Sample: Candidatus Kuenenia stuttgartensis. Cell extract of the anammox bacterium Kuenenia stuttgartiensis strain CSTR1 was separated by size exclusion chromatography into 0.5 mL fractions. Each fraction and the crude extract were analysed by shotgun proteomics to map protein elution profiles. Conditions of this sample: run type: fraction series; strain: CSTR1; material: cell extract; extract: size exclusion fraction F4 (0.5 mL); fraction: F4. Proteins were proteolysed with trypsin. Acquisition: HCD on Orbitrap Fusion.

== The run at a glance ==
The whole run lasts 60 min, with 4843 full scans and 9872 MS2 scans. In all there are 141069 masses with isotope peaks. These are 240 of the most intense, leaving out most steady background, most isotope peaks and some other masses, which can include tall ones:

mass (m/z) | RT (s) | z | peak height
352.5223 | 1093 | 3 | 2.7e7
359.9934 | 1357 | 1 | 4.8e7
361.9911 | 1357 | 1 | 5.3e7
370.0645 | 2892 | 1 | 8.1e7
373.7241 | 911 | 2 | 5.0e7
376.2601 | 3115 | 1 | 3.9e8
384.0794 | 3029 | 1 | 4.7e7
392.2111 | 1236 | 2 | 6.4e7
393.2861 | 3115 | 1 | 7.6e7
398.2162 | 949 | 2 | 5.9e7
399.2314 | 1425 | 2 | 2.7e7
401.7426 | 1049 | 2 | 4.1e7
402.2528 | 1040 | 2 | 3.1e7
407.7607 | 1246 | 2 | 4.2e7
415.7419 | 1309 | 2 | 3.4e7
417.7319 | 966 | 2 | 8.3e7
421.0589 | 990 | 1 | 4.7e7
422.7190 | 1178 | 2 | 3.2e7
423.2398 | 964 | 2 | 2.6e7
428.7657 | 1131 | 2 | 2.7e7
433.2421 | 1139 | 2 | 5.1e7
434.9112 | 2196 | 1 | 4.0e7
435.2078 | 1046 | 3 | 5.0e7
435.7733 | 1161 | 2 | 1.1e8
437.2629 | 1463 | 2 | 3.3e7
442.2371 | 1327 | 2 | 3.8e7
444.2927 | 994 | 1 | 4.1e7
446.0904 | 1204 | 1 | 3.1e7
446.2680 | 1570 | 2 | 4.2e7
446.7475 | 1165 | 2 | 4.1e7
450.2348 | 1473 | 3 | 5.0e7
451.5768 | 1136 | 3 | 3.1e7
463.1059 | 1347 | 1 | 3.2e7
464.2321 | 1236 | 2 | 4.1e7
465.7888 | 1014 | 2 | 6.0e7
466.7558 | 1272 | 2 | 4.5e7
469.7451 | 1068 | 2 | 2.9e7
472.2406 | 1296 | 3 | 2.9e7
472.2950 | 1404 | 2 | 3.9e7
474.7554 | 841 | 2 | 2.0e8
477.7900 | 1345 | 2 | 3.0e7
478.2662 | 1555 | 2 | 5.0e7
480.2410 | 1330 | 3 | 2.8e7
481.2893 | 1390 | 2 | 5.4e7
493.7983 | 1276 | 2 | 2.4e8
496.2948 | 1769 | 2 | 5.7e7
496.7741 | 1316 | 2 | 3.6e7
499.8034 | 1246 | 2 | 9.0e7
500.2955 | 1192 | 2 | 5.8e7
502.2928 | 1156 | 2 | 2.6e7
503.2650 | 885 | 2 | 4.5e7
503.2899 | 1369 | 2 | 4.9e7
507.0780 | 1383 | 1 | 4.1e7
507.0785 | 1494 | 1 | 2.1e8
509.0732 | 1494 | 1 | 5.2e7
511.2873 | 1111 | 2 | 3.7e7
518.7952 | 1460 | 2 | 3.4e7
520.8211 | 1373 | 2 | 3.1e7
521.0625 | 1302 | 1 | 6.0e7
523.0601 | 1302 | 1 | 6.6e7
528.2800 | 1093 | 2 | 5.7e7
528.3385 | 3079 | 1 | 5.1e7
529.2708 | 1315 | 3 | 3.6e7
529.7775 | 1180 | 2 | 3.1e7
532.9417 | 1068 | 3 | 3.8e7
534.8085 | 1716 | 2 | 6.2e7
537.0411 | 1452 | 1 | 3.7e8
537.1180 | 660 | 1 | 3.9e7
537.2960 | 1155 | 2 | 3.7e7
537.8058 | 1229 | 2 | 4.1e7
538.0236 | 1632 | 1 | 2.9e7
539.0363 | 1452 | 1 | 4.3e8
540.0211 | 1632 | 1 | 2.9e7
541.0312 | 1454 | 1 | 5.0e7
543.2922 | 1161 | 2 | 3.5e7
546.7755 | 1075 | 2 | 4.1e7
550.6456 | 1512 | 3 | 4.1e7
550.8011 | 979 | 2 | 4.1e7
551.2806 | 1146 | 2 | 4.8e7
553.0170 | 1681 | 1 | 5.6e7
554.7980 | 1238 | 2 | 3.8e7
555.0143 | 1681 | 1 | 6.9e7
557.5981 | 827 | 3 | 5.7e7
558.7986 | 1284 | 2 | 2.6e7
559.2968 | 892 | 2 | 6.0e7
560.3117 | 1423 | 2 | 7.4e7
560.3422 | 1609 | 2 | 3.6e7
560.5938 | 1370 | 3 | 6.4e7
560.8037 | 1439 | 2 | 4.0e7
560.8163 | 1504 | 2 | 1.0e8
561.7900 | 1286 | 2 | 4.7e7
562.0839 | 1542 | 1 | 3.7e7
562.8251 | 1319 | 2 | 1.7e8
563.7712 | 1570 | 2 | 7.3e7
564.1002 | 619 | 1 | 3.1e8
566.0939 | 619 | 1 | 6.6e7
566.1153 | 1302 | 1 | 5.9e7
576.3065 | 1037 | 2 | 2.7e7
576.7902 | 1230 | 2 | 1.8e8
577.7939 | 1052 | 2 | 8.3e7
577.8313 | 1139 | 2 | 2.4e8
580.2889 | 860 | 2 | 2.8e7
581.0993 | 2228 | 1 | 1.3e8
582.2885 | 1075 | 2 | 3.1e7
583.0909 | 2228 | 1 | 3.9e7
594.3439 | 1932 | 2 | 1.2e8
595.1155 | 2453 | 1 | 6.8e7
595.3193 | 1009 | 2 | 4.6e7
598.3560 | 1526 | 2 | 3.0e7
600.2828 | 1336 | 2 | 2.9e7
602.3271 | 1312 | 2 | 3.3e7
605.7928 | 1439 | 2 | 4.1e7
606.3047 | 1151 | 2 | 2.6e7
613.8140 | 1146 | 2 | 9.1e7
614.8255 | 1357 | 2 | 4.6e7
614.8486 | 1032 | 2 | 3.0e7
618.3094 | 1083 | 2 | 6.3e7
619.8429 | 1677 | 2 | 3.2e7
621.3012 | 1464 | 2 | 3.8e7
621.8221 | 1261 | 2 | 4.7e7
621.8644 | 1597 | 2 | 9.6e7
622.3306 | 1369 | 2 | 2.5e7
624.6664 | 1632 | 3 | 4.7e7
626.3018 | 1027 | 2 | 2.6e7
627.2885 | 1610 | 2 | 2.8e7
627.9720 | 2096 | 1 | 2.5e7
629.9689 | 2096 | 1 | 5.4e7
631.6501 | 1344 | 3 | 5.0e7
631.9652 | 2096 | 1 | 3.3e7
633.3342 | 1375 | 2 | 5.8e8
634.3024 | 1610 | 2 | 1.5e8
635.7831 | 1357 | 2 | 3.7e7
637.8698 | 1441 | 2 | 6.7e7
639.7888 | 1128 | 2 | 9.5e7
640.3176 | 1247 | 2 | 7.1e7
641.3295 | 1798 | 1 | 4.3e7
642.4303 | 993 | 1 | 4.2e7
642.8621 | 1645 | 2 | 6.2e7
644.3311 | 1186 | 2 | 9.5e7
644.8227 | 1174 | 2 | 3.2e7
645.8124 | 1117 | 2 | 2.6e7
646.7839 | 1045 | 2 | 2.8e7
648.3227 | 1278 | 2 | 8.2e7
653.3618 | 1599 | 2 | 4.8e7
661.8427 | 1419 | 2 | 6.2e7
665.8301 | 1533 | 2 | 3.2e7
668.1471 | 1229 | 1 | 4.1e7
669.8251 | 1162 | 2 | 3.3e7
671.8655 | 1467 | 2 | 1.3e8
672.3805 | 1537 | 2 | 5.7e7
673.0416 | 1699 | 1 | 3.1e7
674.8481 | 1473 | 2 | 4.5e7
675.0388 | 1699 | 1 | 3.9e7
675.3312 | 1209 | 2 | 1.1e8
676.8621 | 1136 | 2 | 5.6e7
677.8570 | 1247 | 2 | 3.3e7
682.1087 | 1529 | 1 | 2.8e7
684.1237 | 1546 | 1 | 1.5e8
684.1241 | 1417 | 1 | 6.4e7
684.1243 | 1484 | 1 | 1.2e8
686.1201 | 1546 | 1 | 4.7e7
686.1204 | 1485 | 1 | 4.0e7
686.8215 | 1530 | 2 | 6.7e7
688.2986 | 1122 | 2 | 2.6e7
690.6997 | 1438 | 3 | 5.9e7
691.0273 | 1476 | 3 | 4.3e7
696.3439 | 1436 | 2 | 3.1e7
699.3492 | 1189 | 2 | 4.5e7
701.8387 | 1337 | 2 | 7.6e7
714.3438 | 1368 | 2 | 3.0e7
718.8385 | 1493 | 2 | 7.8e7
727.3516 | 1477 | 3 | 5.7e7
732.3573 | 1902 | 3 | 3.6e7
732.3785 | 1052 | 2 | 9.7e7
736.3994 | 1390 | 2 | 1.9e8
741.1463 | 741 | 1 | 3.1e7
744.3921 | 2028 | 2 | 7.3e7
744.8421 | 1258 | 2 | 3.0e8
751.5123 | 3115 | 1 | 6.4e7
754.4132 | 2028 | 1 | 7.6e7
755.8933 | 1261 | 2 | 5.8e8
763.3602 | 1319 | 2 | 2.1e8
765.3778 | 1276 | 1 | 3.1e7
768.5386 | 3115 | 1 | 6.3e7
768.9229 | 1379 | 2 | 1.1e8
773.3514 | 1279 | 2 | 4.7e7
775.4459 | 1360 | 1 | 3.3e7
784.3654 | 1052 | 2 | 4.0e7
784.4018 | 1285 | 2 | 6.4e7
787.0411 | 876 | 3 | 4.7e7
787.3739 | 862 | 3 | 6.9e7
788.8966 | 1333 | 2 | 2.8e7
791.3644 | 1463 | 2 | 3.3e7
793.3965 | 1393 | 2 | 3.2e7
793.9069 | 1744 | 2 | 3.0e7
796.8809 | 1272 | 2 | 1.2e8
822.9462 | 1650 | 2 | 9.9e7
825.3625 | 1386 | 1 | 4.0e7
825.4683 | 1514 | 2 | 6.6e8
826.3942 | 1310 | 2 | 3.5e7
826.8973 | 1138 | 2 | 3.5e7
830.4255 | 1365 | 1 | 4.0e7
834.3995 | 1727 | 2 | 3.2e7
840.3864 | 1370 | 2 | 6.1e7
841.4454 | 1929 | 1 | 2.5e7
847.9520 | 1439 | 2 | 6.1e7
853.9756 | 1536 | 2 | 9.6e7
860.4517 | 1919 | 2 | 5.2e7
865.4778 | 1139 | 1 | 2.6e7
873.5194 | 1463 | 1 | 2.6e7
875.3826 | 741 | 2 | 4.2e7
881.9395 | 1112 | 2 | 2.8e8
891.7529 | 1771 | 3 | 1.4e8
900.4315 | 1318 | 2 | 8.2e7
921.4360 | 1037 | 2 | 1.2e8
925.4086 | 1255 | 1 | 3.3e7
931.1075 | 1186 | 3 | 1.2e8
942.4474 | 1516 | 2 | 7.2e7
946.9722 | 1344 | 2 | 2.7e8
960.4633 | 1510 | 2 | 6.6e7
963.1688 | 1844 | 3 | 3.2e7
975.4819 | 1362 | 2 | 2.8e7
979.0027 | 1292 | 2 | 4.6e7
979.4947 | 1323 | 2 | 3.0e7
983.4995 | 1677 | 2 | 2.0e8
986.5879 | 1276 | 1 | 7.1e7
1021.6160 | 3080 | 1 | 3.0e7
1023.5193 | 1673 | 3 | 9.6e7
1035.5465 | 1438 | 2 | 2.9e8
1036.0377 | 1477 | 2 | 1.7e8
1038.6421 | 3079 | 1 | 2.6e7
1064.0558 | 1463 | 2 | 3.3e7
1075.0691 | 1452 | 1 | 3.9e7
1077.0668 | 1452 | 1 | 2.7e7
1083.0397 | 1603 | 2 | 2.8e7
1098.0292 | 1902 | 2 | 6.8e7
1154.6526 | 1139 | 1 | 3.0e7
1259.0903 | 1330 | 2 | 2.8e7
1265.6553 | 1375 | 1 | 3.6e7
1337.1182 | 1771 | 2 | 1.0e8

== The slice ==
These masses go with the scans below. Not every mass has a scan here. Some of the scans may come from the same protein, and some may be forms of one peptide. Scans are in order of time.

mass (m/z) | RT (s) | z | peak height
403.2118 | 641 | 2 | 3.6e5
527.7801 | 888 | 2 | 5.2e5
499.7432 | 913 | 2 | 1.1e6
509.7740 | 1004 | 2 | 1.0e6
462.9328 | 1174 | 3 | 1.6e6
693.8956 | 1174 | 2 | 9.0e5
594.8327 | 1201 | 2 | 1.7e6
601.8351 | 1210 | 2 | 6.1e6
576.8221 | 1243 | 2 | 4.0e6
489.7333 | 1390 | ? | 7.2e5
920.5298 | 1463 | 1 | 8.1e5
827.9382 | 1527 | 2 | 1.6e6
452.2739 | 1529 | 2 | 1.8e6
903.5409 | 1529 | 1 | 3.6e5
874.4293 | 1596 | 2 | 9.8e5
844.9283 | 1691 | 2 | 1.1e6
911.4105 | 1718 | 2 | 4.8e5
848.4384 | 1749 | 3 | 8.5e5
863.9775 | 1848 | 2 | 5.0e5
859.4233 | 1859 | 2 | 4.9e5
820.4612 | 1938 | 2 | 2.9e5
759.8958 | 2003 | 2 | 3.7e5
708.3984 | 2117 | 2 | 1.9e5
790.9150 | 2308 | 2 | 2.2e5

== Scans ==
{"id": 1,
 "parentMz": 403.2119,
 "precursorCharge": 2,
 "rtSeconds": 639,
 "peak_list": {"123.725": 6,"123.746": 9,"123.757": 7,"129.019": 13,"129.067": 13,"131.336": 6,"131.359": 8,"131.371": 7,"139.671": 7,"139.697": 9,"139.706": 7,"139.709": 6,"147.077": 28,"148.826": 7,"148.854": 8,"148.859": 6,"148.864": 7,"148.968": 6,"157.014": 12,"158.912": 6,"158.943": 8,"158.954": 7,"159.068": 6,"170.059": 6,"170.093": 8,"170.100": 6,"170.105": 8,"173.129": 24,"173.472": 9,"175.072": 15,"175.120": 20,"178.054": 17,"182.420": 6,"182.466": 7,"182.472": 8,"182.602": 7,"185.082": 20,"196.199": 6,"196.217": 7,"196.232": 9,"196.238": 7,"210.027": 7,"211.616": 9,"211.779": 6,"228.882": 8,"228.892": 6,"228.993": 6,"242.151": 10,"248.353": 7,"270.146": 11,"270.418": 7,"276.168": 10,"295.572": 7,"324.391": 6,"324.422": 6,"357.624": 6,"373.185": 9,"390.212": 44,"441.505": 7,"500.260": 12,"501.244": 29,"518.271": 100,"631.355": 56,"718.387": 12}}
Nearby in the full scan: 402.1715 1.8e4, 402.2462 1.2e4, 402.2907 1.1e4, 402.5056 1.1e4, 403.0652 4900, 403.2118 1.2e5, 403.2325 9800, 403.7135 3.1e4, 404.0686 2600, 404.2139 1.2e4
Peptide call: no confident match

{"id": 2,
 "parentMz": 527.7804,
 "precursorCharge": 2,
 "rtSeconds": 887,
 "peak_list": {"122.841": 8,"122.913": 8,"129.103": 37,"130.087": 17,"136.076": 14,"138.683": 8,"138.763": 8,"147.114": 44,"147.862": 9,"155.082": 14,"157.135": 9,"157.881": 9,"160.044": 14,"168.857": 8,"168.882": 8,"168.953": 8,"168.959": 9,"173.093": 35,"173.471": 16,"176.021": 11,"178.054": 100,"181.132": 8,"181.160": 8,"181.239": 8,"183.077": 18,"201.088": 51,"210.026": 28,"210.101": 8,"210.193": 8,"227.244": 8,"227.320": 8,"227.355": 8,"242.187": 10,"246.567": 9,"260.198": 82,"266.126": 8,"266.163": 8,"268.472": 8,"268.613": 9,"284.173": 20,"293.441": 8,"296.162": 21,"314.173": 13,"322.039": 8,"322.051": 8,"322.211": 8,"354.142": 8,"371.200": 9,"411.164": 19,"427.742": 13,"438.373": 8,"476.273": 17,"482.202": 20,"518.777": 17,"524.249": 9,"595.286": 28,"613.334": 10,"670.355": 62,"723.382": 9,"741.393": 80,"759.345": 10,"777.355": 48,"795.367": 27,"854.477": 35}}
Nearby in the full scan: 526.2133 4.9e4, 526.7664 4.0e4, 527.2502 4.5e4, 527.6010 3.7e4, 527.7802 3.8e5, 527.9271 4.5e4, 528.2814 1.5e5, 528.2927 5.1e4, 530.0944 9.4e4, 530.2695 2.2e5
Peptide call: EALAGHTDIK
P(correct): 0.99
Protein: Putative methyl-accepting chemotaxis protein (KsCSTR_43730, A0A6G7GWM3, Kuenenia stuttgartiensis)
Interpreted peaks: 129.10: y1-H2O; 130.09: y1-NH3; 147.11: y1; 173.09: a2; 183.08: b2-H2O; 201.09: b2; 242.19: y2-H2O; 260.20: y2; 266.13: internal-AGH; 296.16: b3-H2O; 314.17: b3; 354.14: internal-HTD; 371.20: y7^2+; 411.16: internal-GHTD; 427.74: y8^2+; 476.27: y4; 518.78: prec-H2O^2+; 613.33: y5; 670.36: y6; 723.38: y7-H2O; 741.39: y7; 777.36: b8-H2O; 795.37: b8; 854.48: y8

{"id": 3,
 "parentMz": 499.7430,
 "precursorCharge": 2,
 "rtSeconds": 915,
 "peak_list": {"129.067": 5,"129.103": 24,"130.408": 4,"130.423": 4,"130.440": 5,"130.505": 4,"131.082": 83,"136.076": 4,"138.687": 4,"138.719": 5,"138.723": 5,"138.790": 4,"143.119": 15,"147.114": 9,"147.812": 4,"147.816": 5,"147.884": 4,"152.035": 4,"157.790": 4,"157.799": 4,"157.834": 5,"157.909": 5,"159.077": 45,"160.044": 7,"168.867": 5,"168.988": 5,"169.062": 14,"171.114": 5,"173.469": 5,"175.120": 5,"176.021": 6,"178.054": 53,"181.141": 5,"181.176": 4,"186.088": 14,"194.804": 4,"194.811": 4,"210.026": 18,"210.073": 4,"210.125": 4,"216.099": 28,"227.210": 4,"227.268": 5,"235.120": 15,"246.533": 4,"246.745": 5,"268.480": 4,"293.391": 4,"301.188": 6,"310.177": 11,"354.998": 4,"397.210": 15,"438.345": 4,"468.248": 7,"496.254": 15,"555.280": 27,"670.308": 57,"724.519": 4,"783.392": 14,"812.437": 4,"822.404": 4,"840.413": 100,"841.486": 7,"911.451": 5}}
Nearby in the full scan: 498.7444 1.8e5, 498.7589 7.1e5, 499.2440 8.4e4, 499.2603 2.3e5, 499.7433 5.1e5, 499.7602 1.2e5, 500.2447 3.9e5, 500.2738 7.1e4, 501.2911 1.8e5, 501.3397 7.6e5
Peptide call: SAGLDSASYK
P(correct): 0.99
Protein: Putative methyl-accepting chemotaxis protein (KsCSTR_43730, A0A6G7GWM3, Kuenenia stuttgartiensis)
Interpreted peaks: 129.07: internal-AG; 129.10: y1-H2O; 131.08: a2; 136.08: immonium Y; 143.12: internal-GL-CO; 147.11: y1; 159.08: b2; 171.11: internal-GL; 216.10: b3; 310.18: y2; 397.21: y3; 468.25: y4; 555.28: y5; 670.31: y6; 783.39: y7; 822.40: y8-H2O; 840.41: y8; 911.45: y9

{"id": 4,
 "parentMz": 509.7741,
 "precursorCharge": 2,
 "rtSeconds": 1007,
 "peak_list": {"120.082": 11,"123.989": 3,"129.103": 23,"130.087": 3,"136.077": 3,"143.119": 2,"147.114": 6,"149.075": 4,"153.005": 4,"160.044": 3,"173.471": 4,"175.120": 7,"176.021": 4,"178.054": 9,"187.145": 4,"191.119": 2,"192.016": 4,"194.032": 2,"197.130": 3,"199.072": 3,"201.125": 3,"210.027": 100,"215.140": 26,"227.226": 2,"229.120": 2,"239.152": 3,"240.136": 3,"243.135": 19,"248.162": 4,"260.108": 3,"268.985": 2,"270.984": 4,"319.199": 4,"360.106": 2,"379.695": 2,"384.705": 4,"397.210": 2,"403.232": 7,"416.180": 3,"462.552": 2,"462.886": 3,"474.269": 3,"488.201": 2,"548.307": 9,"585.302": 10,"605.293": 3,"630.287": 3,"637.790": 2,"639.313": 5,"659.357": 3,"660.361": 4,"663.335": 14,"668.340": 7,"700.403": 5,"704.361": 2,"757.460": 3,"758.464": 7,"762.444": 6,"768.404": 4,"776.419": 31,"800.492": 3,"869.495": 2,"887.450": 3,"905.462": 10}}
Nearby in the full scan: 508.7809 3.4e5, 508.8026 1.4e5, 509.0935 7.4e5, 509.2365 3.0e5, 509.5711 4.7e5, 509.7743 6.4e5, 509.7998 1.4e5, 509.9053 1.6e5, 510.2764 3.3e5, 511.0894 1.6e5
Peptide call: LEIDTQATK
P(correct): 0.99
Protein: Putative methyl-accepting chemotaxis protein (KsCSTR_43730, A0A6G7GWM3, Kuenenia stuttgartiensis)
Interpreted peaks: 129.10: y1-H2O; 130.09: y1-NH3; 147.11: y1; 215.14: a2; 243.14: b2; 248.16: y2; 319.20: y3; 416.18: internal-DTQA; 548.31: y5; 663.34: y6; 776.42: y7; 887.45: y8-H2O; 905.46: y8

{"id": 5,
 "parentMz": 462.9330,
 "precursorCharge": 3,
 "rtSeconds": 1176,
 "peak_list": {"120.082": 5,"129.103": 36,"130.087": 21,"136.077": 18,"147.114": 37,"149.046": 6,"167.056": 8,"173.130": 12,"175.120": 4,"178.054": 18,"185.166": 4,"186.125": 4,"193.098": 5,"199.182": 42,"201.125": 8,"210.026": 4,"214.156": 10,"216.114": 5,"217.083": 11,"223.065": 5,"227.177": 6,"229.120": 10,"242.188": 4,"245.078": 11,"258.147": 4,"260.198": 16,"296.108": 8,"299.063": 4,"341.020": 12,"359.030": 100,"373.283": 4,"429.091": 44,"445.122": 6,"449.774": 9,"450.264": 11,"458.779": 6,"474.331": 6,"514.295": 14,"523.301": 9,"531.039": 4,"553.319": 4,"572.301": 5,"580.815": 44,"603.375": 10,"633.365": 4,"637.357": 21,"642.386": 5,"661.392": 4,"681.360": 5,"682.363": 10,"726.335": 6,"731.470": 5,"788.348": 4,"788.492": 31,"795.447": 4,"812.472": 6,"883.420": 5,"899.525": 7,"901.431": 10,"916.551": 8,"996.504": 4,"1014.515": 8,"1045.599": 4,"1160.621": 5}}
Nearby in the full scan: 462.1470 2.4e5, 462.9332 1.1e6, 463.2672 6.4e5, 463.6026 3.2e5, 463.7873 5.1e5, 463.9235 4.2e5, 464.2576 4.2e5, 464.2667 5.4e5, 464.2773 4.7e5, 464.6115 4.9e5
Peptide call: IIDEQGKETLLK
P(correct): 0.99
Protein: BatB (KsCSTR_19100, Q1Q2F5, Kuenenia stuttgartiensis)
Interpreted peaks: 129.10: y1-H2O; 130.09: y1-NH3; 147.11: y1; 186.13: internal-GK; 199.18: a2; 201.13: internal-ID-CO; 217.08: internal-DE-CO; 227.18: b2; 229.12: internal-ID; 242.19: y2-H2O; 245.08: internal-DE; 258.15: internal-KE; 260.20: y2; 373.28: y3; 449.77: y8-H2O^2+; 450.26: y8-NH3^2+; 458.78: y8^2+; 474.33: y4; 514.30: y9-H2O^2+; 523.30: y9^2+; 572.30: y10-NH3^2+; 580.82: y10^2+; 603.38: y5; 637.36: y11^2+; 731.47: y6; 788.49: y7; 899.53: y8-NH3; 916.55: y8; 996.50: b9-H2O; 1014.52: b9; 1045.60: y9; 1160.62: y10

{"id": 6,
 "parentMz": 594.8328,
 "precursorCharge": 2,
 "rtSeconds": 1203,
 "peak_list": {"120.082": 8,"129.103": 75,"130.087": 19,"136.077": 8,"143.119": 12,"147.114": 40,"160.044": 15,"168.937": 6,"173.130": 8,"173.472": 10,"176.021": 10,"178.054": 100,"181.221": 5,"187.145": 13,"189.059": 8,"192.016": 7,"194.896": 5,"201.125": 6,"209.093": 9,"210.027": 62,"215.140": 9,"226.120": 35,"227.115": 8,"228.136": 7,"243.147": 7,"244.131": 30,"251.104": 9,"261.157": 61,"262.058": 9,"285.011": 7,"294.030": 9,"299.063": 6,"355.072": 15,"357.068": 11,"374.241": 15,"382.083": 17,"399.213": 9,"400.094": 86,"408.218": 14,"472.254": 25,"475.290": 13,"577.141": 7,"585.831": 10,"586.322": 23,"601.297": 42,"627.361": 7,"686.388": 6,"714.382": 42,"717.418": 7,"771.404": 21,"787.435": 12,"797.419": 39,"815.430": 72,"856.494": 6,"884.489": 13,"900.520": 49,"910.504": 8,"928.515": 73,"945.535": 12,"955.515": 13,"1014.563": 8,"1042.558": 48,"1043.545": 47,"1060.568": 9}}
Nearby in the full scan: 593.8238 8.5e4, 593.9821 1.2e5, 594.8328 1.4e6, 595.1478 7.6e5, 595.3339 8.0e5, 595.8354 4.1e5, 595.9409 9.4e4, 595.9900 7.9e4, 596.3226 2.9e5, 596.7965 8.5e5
Peptide call: SRLDEITLNK
P(correct): 0.99
Protein: BatB (KsCSTR_19100, Q1Q2F5, Kuenenia stuttgartiensis)
Interpreted peaks: 129.10: y1-H2O; 130.09: y1-NH3; 147.11: y1; 187.15: internal-IT-CO; 215.14: internal-IT; 227.12: b2-NH3; 228.14: internal-LN; 243.15: y2-H2O; 244.13: y2-NH3; 261.16: y2; 374.24: y3; 399.21: b7-H2O^2+; 408.22: b7^2+; 472.25: b4; 475.29: y4; 585.83: prec-H2O^2+; 586.32: prec-NH3^2+; 601.30: b5; 686.39: a6; 714.38: b6; 717.42: y6; 787.44: a7; 797.42: b7-H2O; 815.43: b7; 900.52: a8; 910.50: b8-H2O; 928.52: b8; 945.54: y8; 1014.56: a9; 1042.56: b9

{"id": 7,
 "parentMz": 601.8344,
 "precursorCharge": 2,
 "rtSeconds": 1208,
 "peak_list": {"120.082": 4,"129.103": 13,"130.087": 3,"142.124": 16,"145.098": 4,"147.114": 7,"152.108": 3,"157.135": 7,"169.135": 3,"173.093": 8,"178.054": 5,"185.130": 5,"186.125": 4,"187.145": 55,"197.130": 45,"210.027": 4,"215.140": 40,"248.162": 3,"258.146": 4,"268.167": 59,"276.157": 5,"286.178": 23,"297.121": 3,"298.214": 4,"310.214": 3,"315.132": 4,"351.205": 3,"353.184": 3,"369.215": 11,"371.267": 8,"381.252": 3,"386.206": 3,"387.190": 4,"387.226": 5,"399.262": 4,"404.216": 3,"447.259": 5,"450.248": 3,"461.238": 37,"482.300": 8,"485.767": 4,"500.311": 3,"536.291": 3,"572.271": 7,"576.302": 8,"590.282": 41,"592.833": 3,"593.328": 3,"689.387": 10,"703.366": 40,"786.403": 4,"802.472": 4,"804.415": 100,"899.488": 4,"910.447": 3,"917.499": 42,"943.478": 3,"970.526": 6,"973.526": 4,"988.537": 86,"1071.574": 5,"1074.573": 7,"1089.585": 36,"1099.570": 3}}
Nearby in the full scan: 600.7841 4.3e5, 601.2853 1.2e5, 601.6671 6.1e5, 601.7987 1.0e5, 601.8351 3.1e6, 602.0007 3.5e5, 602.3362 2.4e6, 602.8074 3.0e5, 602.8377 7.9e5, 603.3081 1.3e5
Peptide call: ITALTIEGQEK
P(correct): 0.99
Protein: Methyltransferase type 11 domain-containing protein (KsCSTR_35010, Q1Q6V3, Kuenenia stuttgartiensis)
Interpreted peaks: 129.10: y1-H2O; 130.09: y1-NH3; 145.10: internal-TA-CO; 147.11: y1; 157.14: internal-AL-CO; 173.09: internal-TA; 185.13: internal-AL; 187.15: a2; 197.13: b2-H2O; 215.14: b2; 258.15: y2-H2O; 268.17: b3-H2O; 276.16: y2; 286.18: b3; 297.12: internal-EGQ-H2O; 315.13: internal-EGQ; 371.27: a4; 381.25: b4-H2O; 386.21: y3-H2O; 387.19: y3-NH3; 387.23: internal-TALT; 399.26: b4; 404.22: y3; 450.25: y8-H2O^2+; 461.24: y4; 482.30: b5-H2O; 485.77: y9-H2O^2+; 500.31: b5; 536.29: y10-H2O^2+; 572.27: y5-H2O; 590.28: y5; 592.83: prec-H2O^2+; 593.33: prec-NH3^2+; 703.37: y6; 786.40: y7-H2O; 804.42: y7; 899.49: y8-H2O; 917.50: y8; 970.53: y9-H2O; 988.54: y9; 1071.57: y10-H2O; 1089.59: y10

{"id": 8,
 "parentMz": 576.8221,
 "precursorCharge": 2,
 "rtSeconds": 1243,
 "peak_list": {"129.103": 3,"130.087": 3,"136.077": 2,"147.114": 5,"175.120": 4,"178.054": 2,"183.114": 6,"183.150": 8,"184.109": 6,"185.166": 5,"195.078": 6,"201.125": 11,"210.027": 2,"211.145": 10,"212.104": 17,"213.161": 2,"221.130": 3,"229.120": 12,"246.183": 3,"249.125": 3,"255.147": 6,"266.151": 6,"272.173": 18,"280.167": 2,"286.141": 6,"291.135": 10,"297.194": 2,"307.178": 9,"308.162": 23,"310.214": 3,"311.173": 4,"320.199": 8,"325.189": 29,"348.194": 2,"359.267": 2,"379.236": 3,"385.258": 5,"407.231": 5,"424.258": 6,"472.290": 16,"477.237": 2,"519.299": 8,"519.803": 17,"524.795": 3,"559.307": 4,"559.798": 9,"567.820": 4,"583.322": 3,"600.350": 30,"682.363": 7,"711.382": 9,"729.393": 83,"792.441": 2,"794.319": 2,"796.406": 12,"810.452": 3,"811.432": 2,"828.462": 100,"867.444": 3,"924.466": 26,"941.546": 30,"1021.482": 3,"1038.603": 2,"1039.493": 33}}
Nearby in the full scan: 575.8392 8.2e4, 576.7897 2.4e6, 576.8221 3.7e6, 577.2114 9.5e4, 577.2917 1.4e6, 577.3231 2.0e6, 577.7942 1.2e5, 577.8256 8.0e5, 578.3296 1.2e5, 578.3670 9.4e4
Peptide call: NPLVEQSLPR
P(correct): 0.99
Protein: Putative methyl-accepting chemotaxis protein (KsCSTR_43730, A0A6G7GWM3, Kuenenia stuttgartiensis)
Interpreted peaks: 175.12: y1; 183.11: internal-SL-H2O; 183.15: internal-PL-CO; 184.11: a2; 185.17: internal-LV-CO; 195.08: b2-NH3; 201.13: internal-SL; 211.15: internal-PL; 212.10: b2; 213.16: internal-LV; 229.12: internal-VE; 255.15: y2-NH3; 272.17: y2; 297.19: a3; 307.18: b3-H2O; 308.16: b3-NH3; 310.21: internal-PLV; 325.19: b3; 385.26: y3; 407.23: b4-NH3; 424.26: b4; 472.29: y4; 519.80: y9^2+; 567.82: prec-H2O^2+; 583.32: y5-NH3; 600.35: y5; 711.38: y6-H2O; 729.39: y6; 810.45: y7-H2O; 811.43: y7-NH3; 828.46: y7; 941.55: y8; 1038.60: y9

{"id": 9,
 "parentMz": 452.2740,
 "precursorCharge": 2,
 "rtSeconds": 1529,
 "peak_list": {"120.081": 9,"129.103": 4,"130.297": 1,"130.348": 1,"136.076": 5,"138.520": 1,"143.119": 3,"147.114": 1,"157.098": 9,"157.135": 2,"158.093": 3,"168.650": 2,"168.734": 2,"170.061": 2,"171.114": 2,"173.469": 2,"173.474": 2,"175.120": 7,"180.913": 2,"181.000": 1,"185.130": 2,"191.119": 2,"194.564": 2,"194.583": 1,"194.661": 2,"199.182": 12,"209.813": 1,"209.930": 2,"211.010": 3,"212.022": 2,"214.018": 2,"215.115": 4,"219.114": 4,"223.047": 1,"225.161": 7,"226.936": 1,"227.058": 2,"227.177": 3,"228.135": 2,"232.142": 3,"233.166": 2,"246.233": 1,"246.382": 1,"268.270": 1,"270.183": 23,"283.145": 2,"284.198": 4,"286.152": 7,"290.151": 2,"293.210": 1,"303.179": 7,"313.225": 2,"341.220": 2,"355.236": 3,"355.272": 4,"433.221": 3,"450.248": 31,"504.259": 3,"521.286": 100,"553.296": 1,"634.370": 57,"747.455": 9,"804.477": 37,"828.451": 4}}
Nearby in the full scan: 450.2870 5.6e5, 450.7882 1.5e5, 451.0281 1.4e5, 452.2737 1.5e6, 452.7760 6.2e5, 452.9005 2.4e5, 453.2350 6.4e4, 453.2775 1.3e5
Peptide call: VGLIAFAGR
P(correct): 0.99
Protein: BatB (KsCSTR_19100, Q1Q2F5, Kuenenia stuttgartiensis)
Interpreted peaks: 120.08: immonium F; 129.10: a2; 143.12: internal-GL-CO; 157.10: b2; 157.14: internal-IA-CO; 158.09: y1-NH3; 171.11: internal-GL; 175.12: y1; 185.13: internal-IA; 191.12: internal-AF-CO; 199.18: internal-LI-CO; 215.12: y2-NH3; 219.11: internal-AF; 227.18: internal-LI; 232.14: y2; 270.18: b3; 284.20: internal-GLI; 286.15: y3-NH3; 290.15: internal-AFA; 303.18: y3; 355.24: internal-GLIA; 433.22: y4-NH3; 450.25: y4; 504.26: y5-NH3; 521.29: y5; 634.37: y6; 747.46: y7; 804.48: y8

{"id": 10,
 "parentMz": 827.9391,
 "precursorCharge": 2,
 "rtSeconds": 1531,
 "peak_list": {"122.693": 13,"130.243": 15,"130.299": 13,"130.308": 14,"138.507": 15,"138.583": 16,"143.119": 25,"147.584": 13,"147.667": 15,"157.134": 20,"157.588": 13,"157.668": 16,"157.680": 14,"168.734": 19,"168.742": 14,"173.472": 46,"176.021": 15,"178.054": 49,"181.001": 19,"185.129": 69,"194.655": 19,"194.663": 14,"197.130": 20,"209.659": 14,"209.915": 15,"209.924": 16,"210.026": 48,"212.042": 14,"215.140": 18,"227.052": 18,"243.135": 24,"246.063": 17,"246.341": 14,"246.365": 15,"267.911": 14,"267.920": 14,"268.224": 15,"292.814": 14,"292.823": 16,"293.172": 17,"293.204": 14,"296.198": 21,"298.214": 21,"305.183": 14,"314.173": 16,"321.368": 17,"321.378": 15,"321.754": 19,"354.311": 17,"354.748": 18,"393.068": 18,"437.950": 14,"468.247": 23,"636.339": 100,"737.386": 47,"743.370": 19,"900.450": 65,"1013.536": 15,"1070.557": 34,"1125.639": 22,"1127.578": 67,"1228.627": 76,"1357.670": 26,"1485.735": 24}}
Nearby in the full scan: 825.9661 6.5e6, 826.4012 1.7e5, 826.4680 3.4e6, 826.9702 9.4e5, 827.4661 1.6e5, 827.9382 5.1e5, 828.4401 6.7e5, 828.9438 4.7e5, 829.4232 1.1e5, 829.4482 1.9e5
Peptide call: IALETGGLYTPAYGTK
P(correct): 0.99
Protein: BatB (KsCSTR_19100, Q1Q2F5, Kuenenia stuttgartiensis)
Interpreted peaks: 157.13: a2; 185.13: b2; 298.21: b3; 305.18: y3; 314.17: internal-ALE; 468.25: y4; 636.34: y6; 737.39: y7; 900.45: y8; 1013.54: y9; 1070.56: y10; 1127.58: y11; 1228.63: y12; 1357.67: y13

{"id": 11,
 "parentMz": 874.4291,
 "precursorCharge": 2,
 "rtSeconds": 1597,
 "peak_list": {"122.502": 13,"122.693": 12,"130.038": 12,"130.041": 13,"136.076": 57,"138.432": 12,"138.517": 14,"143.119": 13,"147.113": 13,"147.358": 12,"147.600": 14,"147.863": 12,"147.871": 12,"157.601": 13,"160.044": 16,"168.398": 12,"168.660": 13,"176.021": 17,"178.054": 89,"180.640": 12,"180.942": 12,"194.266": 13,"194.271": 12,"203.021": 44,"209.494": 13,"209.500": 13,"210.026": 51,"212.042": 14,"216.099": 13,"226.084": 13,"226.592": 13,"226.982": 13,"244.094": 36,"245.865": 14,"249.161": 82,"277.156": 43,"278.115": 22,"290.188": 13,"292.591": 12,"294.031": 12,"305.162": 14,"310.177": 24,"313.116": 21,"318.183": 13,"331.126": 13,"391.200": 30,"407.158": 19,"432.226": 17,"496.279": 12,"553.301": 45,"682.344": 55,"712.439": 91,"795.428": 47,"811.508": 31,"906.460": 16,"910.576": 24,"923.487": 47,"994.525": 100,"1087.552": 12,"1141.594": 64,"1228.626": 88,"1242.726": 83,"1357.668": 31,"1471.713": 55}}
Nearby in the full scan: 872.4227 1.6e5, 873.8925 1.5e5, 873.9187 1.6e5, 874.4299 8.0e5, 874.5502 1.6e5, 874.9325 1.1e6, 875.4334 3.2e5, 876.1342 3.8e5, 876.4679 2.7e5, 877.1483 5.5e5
Peptide call: IYNESFAQIEGSVYK
P(correct): 0.99
Protein: BatB (KsCSTR_19100, Q1Q2F5, Kuenenia stuttgartiensis)
Interpreted peaks: 136.08: immonium Y; 147.11: y1; 216.10: internal-NE-CO; 226.08: internal-NE-H2O; 244.09: internal-NE; 249.16: a2; 277.16: b2; 278.12: internal-YN; 310.18: y2; 313.12: internal-NES-H2O; 331.13: internal-NES; 391.20: b3; 407.16: internal-YNE; 496.28: y4; 553.30: y5; 682.34: y6; 795.43: y7; 906.46: y8-NH3; 923.49: y8; 994.53: y9; 1141.59: y10; 1228.63: y11; 1357.67: y12; 1471.71: y13

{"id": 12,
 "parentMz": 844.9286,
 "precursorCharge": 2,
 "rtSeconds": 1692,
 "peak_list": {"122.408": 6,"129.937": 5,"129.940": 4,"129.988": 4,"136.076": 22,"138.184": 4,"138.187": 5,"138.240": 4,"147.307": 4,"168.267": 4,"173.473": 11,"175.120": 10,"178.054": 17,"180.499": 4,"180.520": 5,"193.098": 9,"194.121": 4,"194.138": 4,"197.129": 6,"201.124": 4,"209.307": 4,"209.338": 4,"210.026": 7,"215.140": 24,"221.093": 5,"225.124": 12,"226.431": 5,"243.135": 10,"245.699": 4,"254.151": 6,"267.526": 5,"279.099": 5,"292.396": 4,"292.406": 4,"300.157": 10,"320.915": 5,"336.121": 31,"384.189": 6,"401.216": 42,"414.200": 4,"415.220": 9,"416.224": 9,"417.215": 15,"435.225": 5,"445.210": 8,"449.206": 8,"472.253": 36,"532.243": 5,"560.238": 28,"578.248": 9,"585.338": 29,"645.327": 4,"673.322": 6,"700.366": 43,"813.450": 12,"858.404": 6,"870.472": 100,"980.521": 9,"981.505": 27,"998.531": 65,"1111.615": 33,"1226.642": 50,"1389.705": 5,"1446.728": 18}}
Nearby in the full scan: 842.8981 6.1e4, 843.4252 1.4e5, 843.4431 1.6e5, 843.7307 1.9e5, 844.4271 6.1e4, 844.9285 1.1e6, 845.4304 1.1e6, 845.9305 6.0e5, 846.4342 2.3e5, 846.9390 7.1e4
Peptide call: ELGYDIQGIDIAPER
P(correct): 0.99
Protein: Methyltransferase type 11 domain-containing protein (KsCSTR_34690, A0A6G7GTD7, Kuenenia stuttgartiensis)
Interpreted peaks: 136.08: immonium Y; 175.12: y1; 193.10: internal-GY-CO; 215.14: a2; 221.09: internal-GY; 225.12: b2-H2O; 243.14: b2; 279.10: internal-YD; 300.16: b3; 336.12: internal-GYD; 384.19: y3-NH3; 401.22: y3; 414.20: internal-DIQG; 445.21: b4-H2O; 449.21: internal-LGYD; 472.25: y4; 560.24: b5-H2O; 578.25: b5; 585.34: y5; 673.32: b6-H2O; 700.37: y6; 813.45: y7; 858.40: b8-H2O; 870.47: y8; 980.52: y9-H2O; 981.51: y9-NH3; 998.53: y9; 1111.62: y10; 1226.64: y11; 1389.71: y12; 1446.73: y13

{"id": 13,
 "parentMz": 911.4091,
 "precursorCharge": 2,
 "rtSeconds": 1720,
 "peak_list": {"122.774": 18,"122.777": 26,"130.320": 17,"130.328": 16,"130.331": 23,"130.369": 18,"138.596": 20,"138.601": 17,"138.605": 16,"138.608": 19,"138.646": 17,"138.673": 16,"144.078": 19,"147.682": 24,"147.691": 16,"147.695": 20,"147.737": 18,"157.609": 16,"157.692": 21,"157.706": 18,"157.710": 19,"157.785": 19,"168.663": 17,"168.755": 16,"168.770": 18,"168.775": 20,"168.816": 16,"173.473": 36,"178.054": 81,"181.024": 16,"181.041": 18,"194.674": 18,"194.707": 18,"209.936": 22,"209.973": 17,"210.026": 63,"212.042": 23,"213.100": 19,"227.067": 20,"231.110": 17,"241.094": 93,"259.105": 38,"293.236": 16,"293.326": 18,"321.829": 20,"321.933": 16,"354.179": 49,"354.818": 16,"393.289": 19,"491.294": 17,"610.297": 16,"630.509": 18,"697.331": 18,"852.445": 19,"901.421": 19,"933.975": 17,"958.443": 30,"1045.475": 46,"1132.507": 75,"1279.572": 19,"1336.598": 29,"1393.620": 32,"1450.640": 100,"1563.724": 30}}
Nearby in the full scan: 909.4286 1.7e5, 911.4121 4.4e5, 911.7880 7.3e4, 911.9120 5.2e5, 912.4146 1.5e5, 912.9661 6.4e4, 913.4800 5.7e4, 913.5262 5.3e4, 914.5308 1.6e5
Peptide call: no confident match

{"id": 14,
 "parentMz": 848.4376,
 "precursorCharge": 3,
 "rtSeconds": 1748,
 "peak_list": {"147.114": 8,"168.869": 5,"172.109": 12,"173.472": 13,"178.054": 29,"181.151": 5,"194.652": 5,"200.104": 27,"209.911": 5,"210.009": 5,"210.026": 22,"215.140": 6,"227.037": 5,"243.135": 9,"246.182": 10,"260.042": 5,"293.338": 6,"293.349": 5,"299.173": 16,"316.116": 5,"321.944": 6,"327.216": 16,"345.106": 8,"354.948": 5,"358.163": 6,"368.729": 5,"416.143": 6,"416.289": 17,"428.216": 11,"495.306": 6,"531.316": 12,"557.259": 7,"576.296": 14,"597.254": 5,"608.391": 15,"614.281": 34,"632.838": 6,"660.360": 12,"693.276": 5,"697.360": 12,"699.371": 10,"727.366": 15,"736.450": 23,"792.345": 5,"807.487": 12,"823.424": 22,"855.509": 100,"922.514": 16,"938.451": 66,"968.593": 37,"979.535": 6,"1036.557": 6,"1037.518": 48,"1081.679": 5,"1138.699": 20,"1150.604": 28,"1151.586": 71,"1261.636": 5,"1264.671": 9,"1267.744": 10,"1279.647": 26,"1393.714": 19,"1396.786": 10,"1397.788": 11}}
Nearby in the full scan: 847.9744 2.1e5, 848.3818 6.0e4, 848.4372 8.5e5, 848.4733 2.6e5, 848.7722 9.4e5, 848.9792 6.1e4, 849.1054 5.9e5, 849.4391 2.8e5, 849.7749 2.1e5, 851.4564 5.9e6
Peptide call: GIRPALQADGGDIELVDYEDGIVK
P(correct): 0.99
Protein: NIF system FeS cluster assembly NifU C-terminal domain-containing protein (KsCSTR_27240, Q1Q0K4, Kuenenia stuttgartiensis)
Interpreted peaks: 147.11: y1; 172.11: internal-QA-CO; 200.10: internal-QA; 215.14: internal-IE-CO; 243.14: internal-IE; 246.18: y2; 327.22: b3; 345.11: internal-DGGD; 358.16: internal-DIE; 368.73: b7^2+; 416.29: y4; 428.22: internal-LQAD; 495.31: b5; 531.32: y5; 576.30: b12^2+; 608.39: b6; 632.84: b13^2+; 660.36: y6; 697.36: b14^2+; 736.45: b7; 807.49: b8; 823.42: y7; 922.51: b9; 938.45: y8; 979.54: b10; 1036.56: b11; 1037.52: y9; 1150.60: y10; 1151.59: b12; 1261.64: y11-H2O; 1264.67: b13; 1279.65: y11; 1393.71: b14

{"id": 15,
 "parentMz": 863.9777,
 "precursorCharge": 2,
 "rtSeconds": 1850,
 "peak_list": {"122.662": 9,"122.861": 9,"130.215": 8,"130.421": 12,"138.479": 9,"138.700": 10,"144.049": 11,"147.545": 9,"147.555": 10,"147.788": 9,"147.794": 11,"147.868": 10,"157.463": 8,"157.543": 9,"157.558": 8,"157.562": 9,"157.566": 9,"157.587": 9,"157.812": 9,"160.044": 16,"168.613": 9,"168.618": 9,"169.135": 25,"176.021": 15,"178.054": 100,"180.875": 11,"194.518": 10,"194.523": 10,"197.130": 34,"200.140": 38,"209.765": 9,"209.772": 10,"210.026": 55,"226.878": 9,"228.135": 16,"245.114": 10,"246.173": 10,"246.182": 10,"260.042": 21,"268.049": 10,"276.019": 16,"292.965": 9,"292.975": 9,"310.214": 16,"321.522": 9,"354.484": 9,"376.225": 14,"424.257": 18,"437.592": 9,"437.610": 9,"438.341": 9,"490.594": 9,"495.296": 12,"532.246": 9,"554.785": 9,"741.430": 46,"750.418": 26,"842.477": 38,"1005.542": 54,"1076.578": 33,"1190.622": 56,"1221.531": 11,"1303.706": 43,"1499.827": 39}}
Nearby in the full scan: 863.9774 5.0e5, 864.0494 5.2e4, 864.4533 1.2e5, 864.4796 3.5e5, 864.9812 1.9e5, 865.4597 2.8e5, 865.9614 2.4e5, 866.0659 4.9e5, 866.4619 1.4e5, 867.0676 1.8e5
Peptide call: NIPVLNAYTPLENLR
P(correct): 0.99
Protein: Putative methyl-accepting chemotaxis protein (KsCSTR_43730, A0A6G7GWM3, Kuenenia stuttgartiensis)
Interpreted peaks: 200.14: a2; 228.14: b2; 310.21: internal-IPV; 424.26: b4; 495.30: internal-PVLNA; 741.43: y6; 750.42: y13^2+; 842.48: y7; 1005.54: y8; 1076.58: y9; 1190.62: y10; 1303.71: y11; 1499.83: y13

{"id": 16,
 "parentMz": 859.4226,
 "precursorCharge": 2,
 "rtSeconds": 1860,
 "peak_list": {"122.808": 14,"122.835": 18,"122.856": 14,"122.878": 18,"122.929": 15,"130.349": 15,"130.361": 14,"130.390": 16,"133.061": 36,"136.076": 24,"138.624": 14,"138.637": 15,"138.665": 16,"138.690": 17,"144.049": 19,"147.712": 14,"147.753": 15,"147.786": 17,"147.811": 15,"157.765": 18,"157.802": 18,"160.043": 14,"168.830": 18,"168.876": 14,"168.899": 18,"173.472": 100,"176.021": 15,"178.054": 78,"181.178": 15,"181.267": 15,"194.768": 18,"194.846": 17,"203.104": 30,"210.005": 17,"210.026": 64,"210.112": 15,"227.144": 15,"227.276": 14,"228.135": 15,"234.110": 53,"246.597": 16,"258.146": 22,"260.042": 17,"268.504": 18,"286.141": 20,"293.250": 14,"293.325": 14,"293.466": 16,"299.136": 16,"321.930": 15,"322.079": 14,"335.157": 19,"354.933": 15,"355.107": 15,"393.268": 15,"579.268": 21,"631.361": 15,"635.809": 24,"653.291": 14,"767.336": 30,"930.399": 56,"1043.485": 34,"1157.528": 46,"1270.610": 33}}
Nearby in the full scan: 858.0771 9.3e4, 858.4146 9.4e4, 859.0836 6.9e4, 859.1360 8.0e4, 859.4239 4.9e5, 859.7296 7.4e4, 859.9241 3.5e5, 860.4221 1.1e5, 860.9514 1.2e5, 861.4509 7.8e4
Peptide call: ESHADLNYLNLLTTN
P(correct): 0.99
Protein: Methyltransferase type 11 domain-containing protein (KsCSTR_35010, Q1Q6V3, Kuenenia stuttgartiensis)
Interpreted peaks: 133.06: y1; 136.08: immonium Y; 234.11: y2; 335.16: y3; 579.27: b10^2+; 635.81: b11^2+; 653.29: b6; 767.34: b7; 930.40: b8; 1043.49: b9; 1157.53: b10; 1270.61: b11

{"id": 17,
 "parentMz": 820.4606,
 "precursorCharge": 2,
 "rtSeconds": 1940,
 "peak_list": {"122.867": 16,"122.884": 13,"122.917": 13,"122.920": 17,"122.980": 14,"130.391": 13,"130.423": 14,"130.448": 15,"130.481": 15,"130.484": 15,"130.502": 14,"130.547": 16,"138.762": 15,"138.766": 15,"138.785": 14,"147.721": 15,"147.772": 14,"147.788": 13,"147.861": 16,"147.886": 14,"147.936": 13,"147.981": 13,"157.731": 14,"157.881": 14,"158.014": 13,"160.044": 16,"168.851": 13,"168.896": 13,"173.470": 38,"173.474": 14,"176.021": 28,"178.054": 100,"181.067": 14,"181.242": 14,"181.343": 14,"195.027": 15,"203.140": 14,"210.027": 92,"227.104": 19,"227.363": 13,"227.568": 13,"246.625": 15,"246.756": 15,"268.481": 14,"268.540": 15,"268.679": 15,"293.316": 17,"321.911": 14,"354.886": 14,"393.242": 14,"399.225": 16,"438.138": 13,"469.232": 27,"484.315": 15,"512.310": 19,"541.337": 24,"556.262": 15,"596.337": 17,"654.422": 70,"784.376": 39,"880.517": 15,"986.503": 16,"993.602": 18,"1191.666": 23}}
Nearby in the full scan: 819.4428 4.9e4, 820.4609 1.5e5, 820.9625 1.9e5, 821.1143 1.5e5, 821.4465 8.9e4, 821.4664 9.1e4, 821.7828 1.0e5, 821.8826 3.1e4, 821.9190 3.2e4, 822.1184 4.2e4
Peptide call: [+57.0215]-LKEIIPEIESVELA
P(correct): 0.40
Protein: NIF system FeS cluster assembly NifU C-terminal domain-containing protein (KsCSTR_27240, Q1Q0K4, Kuenenia stuttgartiensis), if the peptide is right
Interpreted peaks: 203.14: y2; 541.34: b4; 596.34: b10-H2O^2+; 654.42: b5; 880.52: b7; 986.50: y9; 993.60: b8; 1191.67: b10-H2O

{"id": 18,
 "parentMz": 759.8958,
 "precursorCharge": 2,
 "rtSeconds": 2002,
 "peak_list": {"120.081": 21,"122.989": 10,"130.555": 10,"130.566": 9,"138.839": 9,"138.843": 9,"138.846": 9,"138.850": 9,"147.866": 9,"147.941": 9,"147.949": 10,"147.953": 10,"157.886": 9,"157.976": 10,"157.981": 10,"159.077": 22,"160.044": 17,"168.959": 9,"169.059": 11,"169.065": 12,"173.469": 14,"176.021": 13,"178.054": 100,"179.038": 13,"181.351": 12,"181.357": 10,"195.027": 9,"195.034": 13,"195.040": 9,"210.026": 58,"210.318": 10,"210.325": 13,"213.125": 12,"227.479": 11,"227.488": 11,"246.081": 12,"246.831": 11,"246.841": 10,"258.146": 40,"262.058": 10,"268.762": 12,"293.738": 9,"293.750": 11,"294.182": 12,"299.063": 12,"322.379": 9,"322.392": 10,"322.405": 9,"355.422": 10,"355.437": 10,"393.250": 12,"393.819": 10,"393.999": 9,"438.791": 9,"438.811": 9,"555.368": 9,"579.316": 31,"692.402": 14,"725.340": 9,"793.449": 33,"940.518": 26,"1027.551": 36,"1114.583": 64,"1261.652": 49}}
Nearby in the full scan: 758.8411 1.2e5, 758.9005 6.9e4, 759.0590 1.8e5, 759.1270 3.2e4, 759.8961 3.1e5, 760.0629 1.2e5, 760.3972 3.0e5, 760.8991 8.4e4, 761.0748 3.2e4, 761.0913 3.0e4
Peptide call: TGVFSSFTIGEVFK
P(correct): 0.99
Protein: Putative methyl-accepting chemotaxis protein (KsCSTR_43730, A0A6G7GWM3, Kuenenia stuttgartiensis)
Interpreted peaks: 120.08: immonium F; 159.08: b2; 258.15: b3; 294.18: y2; 393.25: y3; 579.32: y5; 692.40: y6; 793.45: y7; 940.52: y8; 1027.55: y9; 1114.58: y10; 1261.65: y11

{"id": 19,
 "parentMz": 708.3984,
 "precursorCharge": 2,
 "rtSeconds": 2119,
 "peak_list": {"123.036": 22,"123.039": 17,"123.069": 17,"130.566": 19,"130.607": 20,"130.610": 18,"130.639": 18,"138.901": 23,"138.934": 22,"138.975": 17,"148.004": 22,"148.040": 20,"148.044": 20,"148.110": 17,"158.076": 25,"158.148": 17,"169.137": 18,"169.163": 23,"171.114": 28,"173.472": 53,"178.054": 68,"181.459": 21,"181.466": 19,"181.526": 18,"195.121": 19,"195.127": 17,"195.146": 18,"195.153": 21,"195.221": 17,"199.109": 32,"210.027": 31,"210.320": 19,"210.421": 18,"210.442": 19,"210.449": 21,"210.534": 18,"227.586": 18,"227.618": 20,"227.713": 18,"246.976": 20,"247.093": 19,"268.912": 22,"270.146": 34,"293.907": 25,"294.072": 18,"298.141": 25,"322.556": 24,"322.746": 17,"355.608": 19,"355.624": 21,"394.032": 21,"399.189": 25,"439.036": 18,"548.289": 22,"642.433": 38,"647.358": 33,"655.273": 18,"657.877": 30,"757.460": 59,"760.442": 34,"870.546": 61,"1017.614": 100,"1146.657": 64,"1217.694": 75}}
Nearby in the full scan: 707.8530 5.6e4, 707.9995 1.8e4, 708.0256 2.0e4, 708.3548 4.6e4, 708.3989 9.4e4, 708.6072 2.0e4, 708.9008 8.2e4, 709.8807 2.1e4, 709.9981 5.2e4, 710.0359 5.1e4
Peptide call: TPAEFIDQLLLR
P(correct): 0.99
Protein: DNA polymerase III subunit gamma/tau (dnaX, Q1Q394, Kuenenia stuttgartiensis)
Interpreted peaks: 171.11: a2; 199.11: b2; 270.15: b3; 298.14: internal-PAE; 399.19: b4; 642.43: y5; 657.88: y11^2+; 757.46: y6; 870.55: y7; 1017.61: y8; 1146.66: y9; 1217.69: y10

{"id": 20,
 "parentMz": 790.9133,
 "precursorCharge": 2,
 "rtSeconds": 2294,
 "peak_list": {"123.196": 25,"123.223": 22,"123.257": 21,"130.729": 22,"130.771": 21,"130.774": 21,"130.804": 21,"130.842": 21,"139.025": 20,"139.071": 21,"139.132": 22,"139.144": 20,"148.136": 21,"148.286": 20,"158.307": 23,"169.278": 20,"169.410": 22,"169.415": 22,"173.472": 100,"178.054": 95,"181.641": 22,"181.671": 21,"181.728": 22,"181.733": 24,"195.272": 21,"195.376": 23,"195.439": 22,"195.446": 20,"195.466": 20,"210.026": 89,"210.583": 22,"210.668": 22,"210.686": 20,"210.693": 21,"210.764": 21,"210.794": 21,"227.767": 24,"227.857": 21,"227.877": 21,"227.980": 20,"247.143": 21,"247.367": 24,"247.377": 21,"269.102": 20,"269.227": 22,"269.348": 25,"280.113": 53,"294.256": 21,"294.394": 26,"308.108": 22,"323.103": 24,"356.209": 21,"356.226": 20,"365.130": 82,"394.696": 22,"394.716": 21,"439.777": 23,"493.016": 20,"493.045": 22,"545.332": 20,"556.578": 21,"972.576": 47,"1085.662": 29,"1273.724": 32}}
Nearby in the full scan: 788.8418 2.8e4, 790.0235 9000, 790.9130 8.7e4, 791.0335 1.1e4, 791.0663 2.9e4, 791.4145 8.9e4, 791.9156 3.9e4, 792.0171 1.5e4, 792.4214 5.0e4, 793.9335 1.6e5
Peptide call: C[+57.0215]FGMLSNLIAVVEK
P(correct): 0.90
Protein: Methyltransferase type 11 domain-containing protein (KsCSTR_35010, Q1Q6V3, Kuenenia stuttgartiensis)
Interpreted peaks: 280.11: a2; 308.11: b2; 365.13: b3; 545.33: y5; 972.58: y9; 1085.66: y10; 1273.72: y12

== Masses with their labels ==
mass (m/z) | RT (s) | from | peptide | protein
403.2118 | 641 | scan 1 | no label | -
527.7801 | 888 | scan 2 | EALAGHTDIK | Putative methyl-accepting chemotaxis protein (A0A6G7GWM3)
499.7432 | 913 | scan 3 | SAGLDSASYK | Putative methyl-accepting chemotaxis protein (A0A6G7GWM3)
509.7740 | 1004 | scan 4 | LEIDTQATK | Putative methyl-accepting chemotaxis protein (A0A6G7GWM3)
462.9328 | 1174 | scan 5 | IIDEQGKETLLK | BatB (Q1Q2F5)
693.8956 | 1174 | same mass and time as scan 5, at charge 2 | IIDEQGKETLLK | BatB (Q1Q2F5)
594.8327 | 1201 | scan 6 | SRLDEITLNK | BatB (Q1Q2F5)
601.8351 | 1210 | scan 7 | ITALTIEGQEK | Methyltransferase type 11 domain-containing protein (Q1Q6V3)
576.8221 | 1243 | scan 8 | NPLVEQSLPR | Putative methyl-accepting chemotaxis protein (A0A6G7GWM3)
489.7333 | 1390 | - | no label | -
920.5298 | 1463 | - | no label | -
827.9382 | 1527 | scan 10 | IALETGGLYTPAYGTK | BatB (Q1Q2F5)
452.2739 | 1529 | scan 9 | VGLIAFAGR | BatB (Q1Q2F5)
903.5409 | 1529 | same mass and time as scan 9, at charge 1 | VGLIAFAGR | BatB (Q1Q2F5)
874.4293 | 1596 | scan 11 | IYNESFAQIEGSVYK | BatB (Q1Q2F5)
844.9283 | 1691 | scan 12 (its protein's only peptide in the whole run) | ELGYDIQGIDIAPER | Methyltransferase type 11 domain-containing protein (A0A6G7GTD7) (rests on one peptide)
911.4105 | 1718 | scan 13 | no label | -
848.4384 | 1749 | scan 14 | GIRPALQADGGDIELVDYEDGIVK | NIF system FeS cluster assembly NifU C-terminal domain-containing protein (Q1Q0K4)
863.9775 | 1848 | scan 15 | NIPVLNAYTPLENLR | Putative methyl-accepting chemotaxis protein (A0A6G7GWM3)
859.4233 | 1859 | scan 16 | ESHADLNYLNLLTTN | Methyltransferase type 11 domain-containing protein (Q1Q6V3)
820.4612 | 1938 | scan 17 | [+57.0215]-LKEIIPEIESVELA (only a guess) | NIF system FeS cluster assembly NifU C-terminal domain-containing protein (Q1Q0K4), if the peptide is right
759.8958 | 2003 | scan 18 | TGVFSSFTIGEVFK | Putative methyl-accepting chemotaxis protein (A0A6G7GWM3)
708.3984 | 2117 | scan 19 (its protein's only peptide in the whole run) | TPAEFIDQLLLR | dnaX (rests on one peptide)
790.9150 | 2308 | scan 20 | C[+57.0215]FGMLSNLIAVVEK | Methyltransferase type 11 domain-containing protein (Q1Q6V3)

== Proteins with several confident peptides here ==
- Scans 2, 3, 4, 8, 15 and 18: 6 peptides of Putative methyl-accepting chemotaxis protein (KsCSTR_43730, A0A6G7GWM3, Kuenenia stuttgartiensis). These scans cover residues 67-76, 83-92, 139-152, 240-258 and 265-279 of its 336 residues.
- Scans 5, 6, 9, 10 and 11: 5 peptides of BatB (KsCSTR_19100, Q1Q2F5, Kuenenia stuttgartiensis). These scans cover residues 130-138, 234-245, 254-279 and 285-299 of its 333 residues.
- Scans 7, 16 and 20: 3 peptides of Methyltransferase type 11 domain-containing protein (KsCSTR_35010, Q1Q6V3, Kuenenia stuttgartiensis). These scans cover residues 77-87, 185-199 and 218-231 of its 231 residues.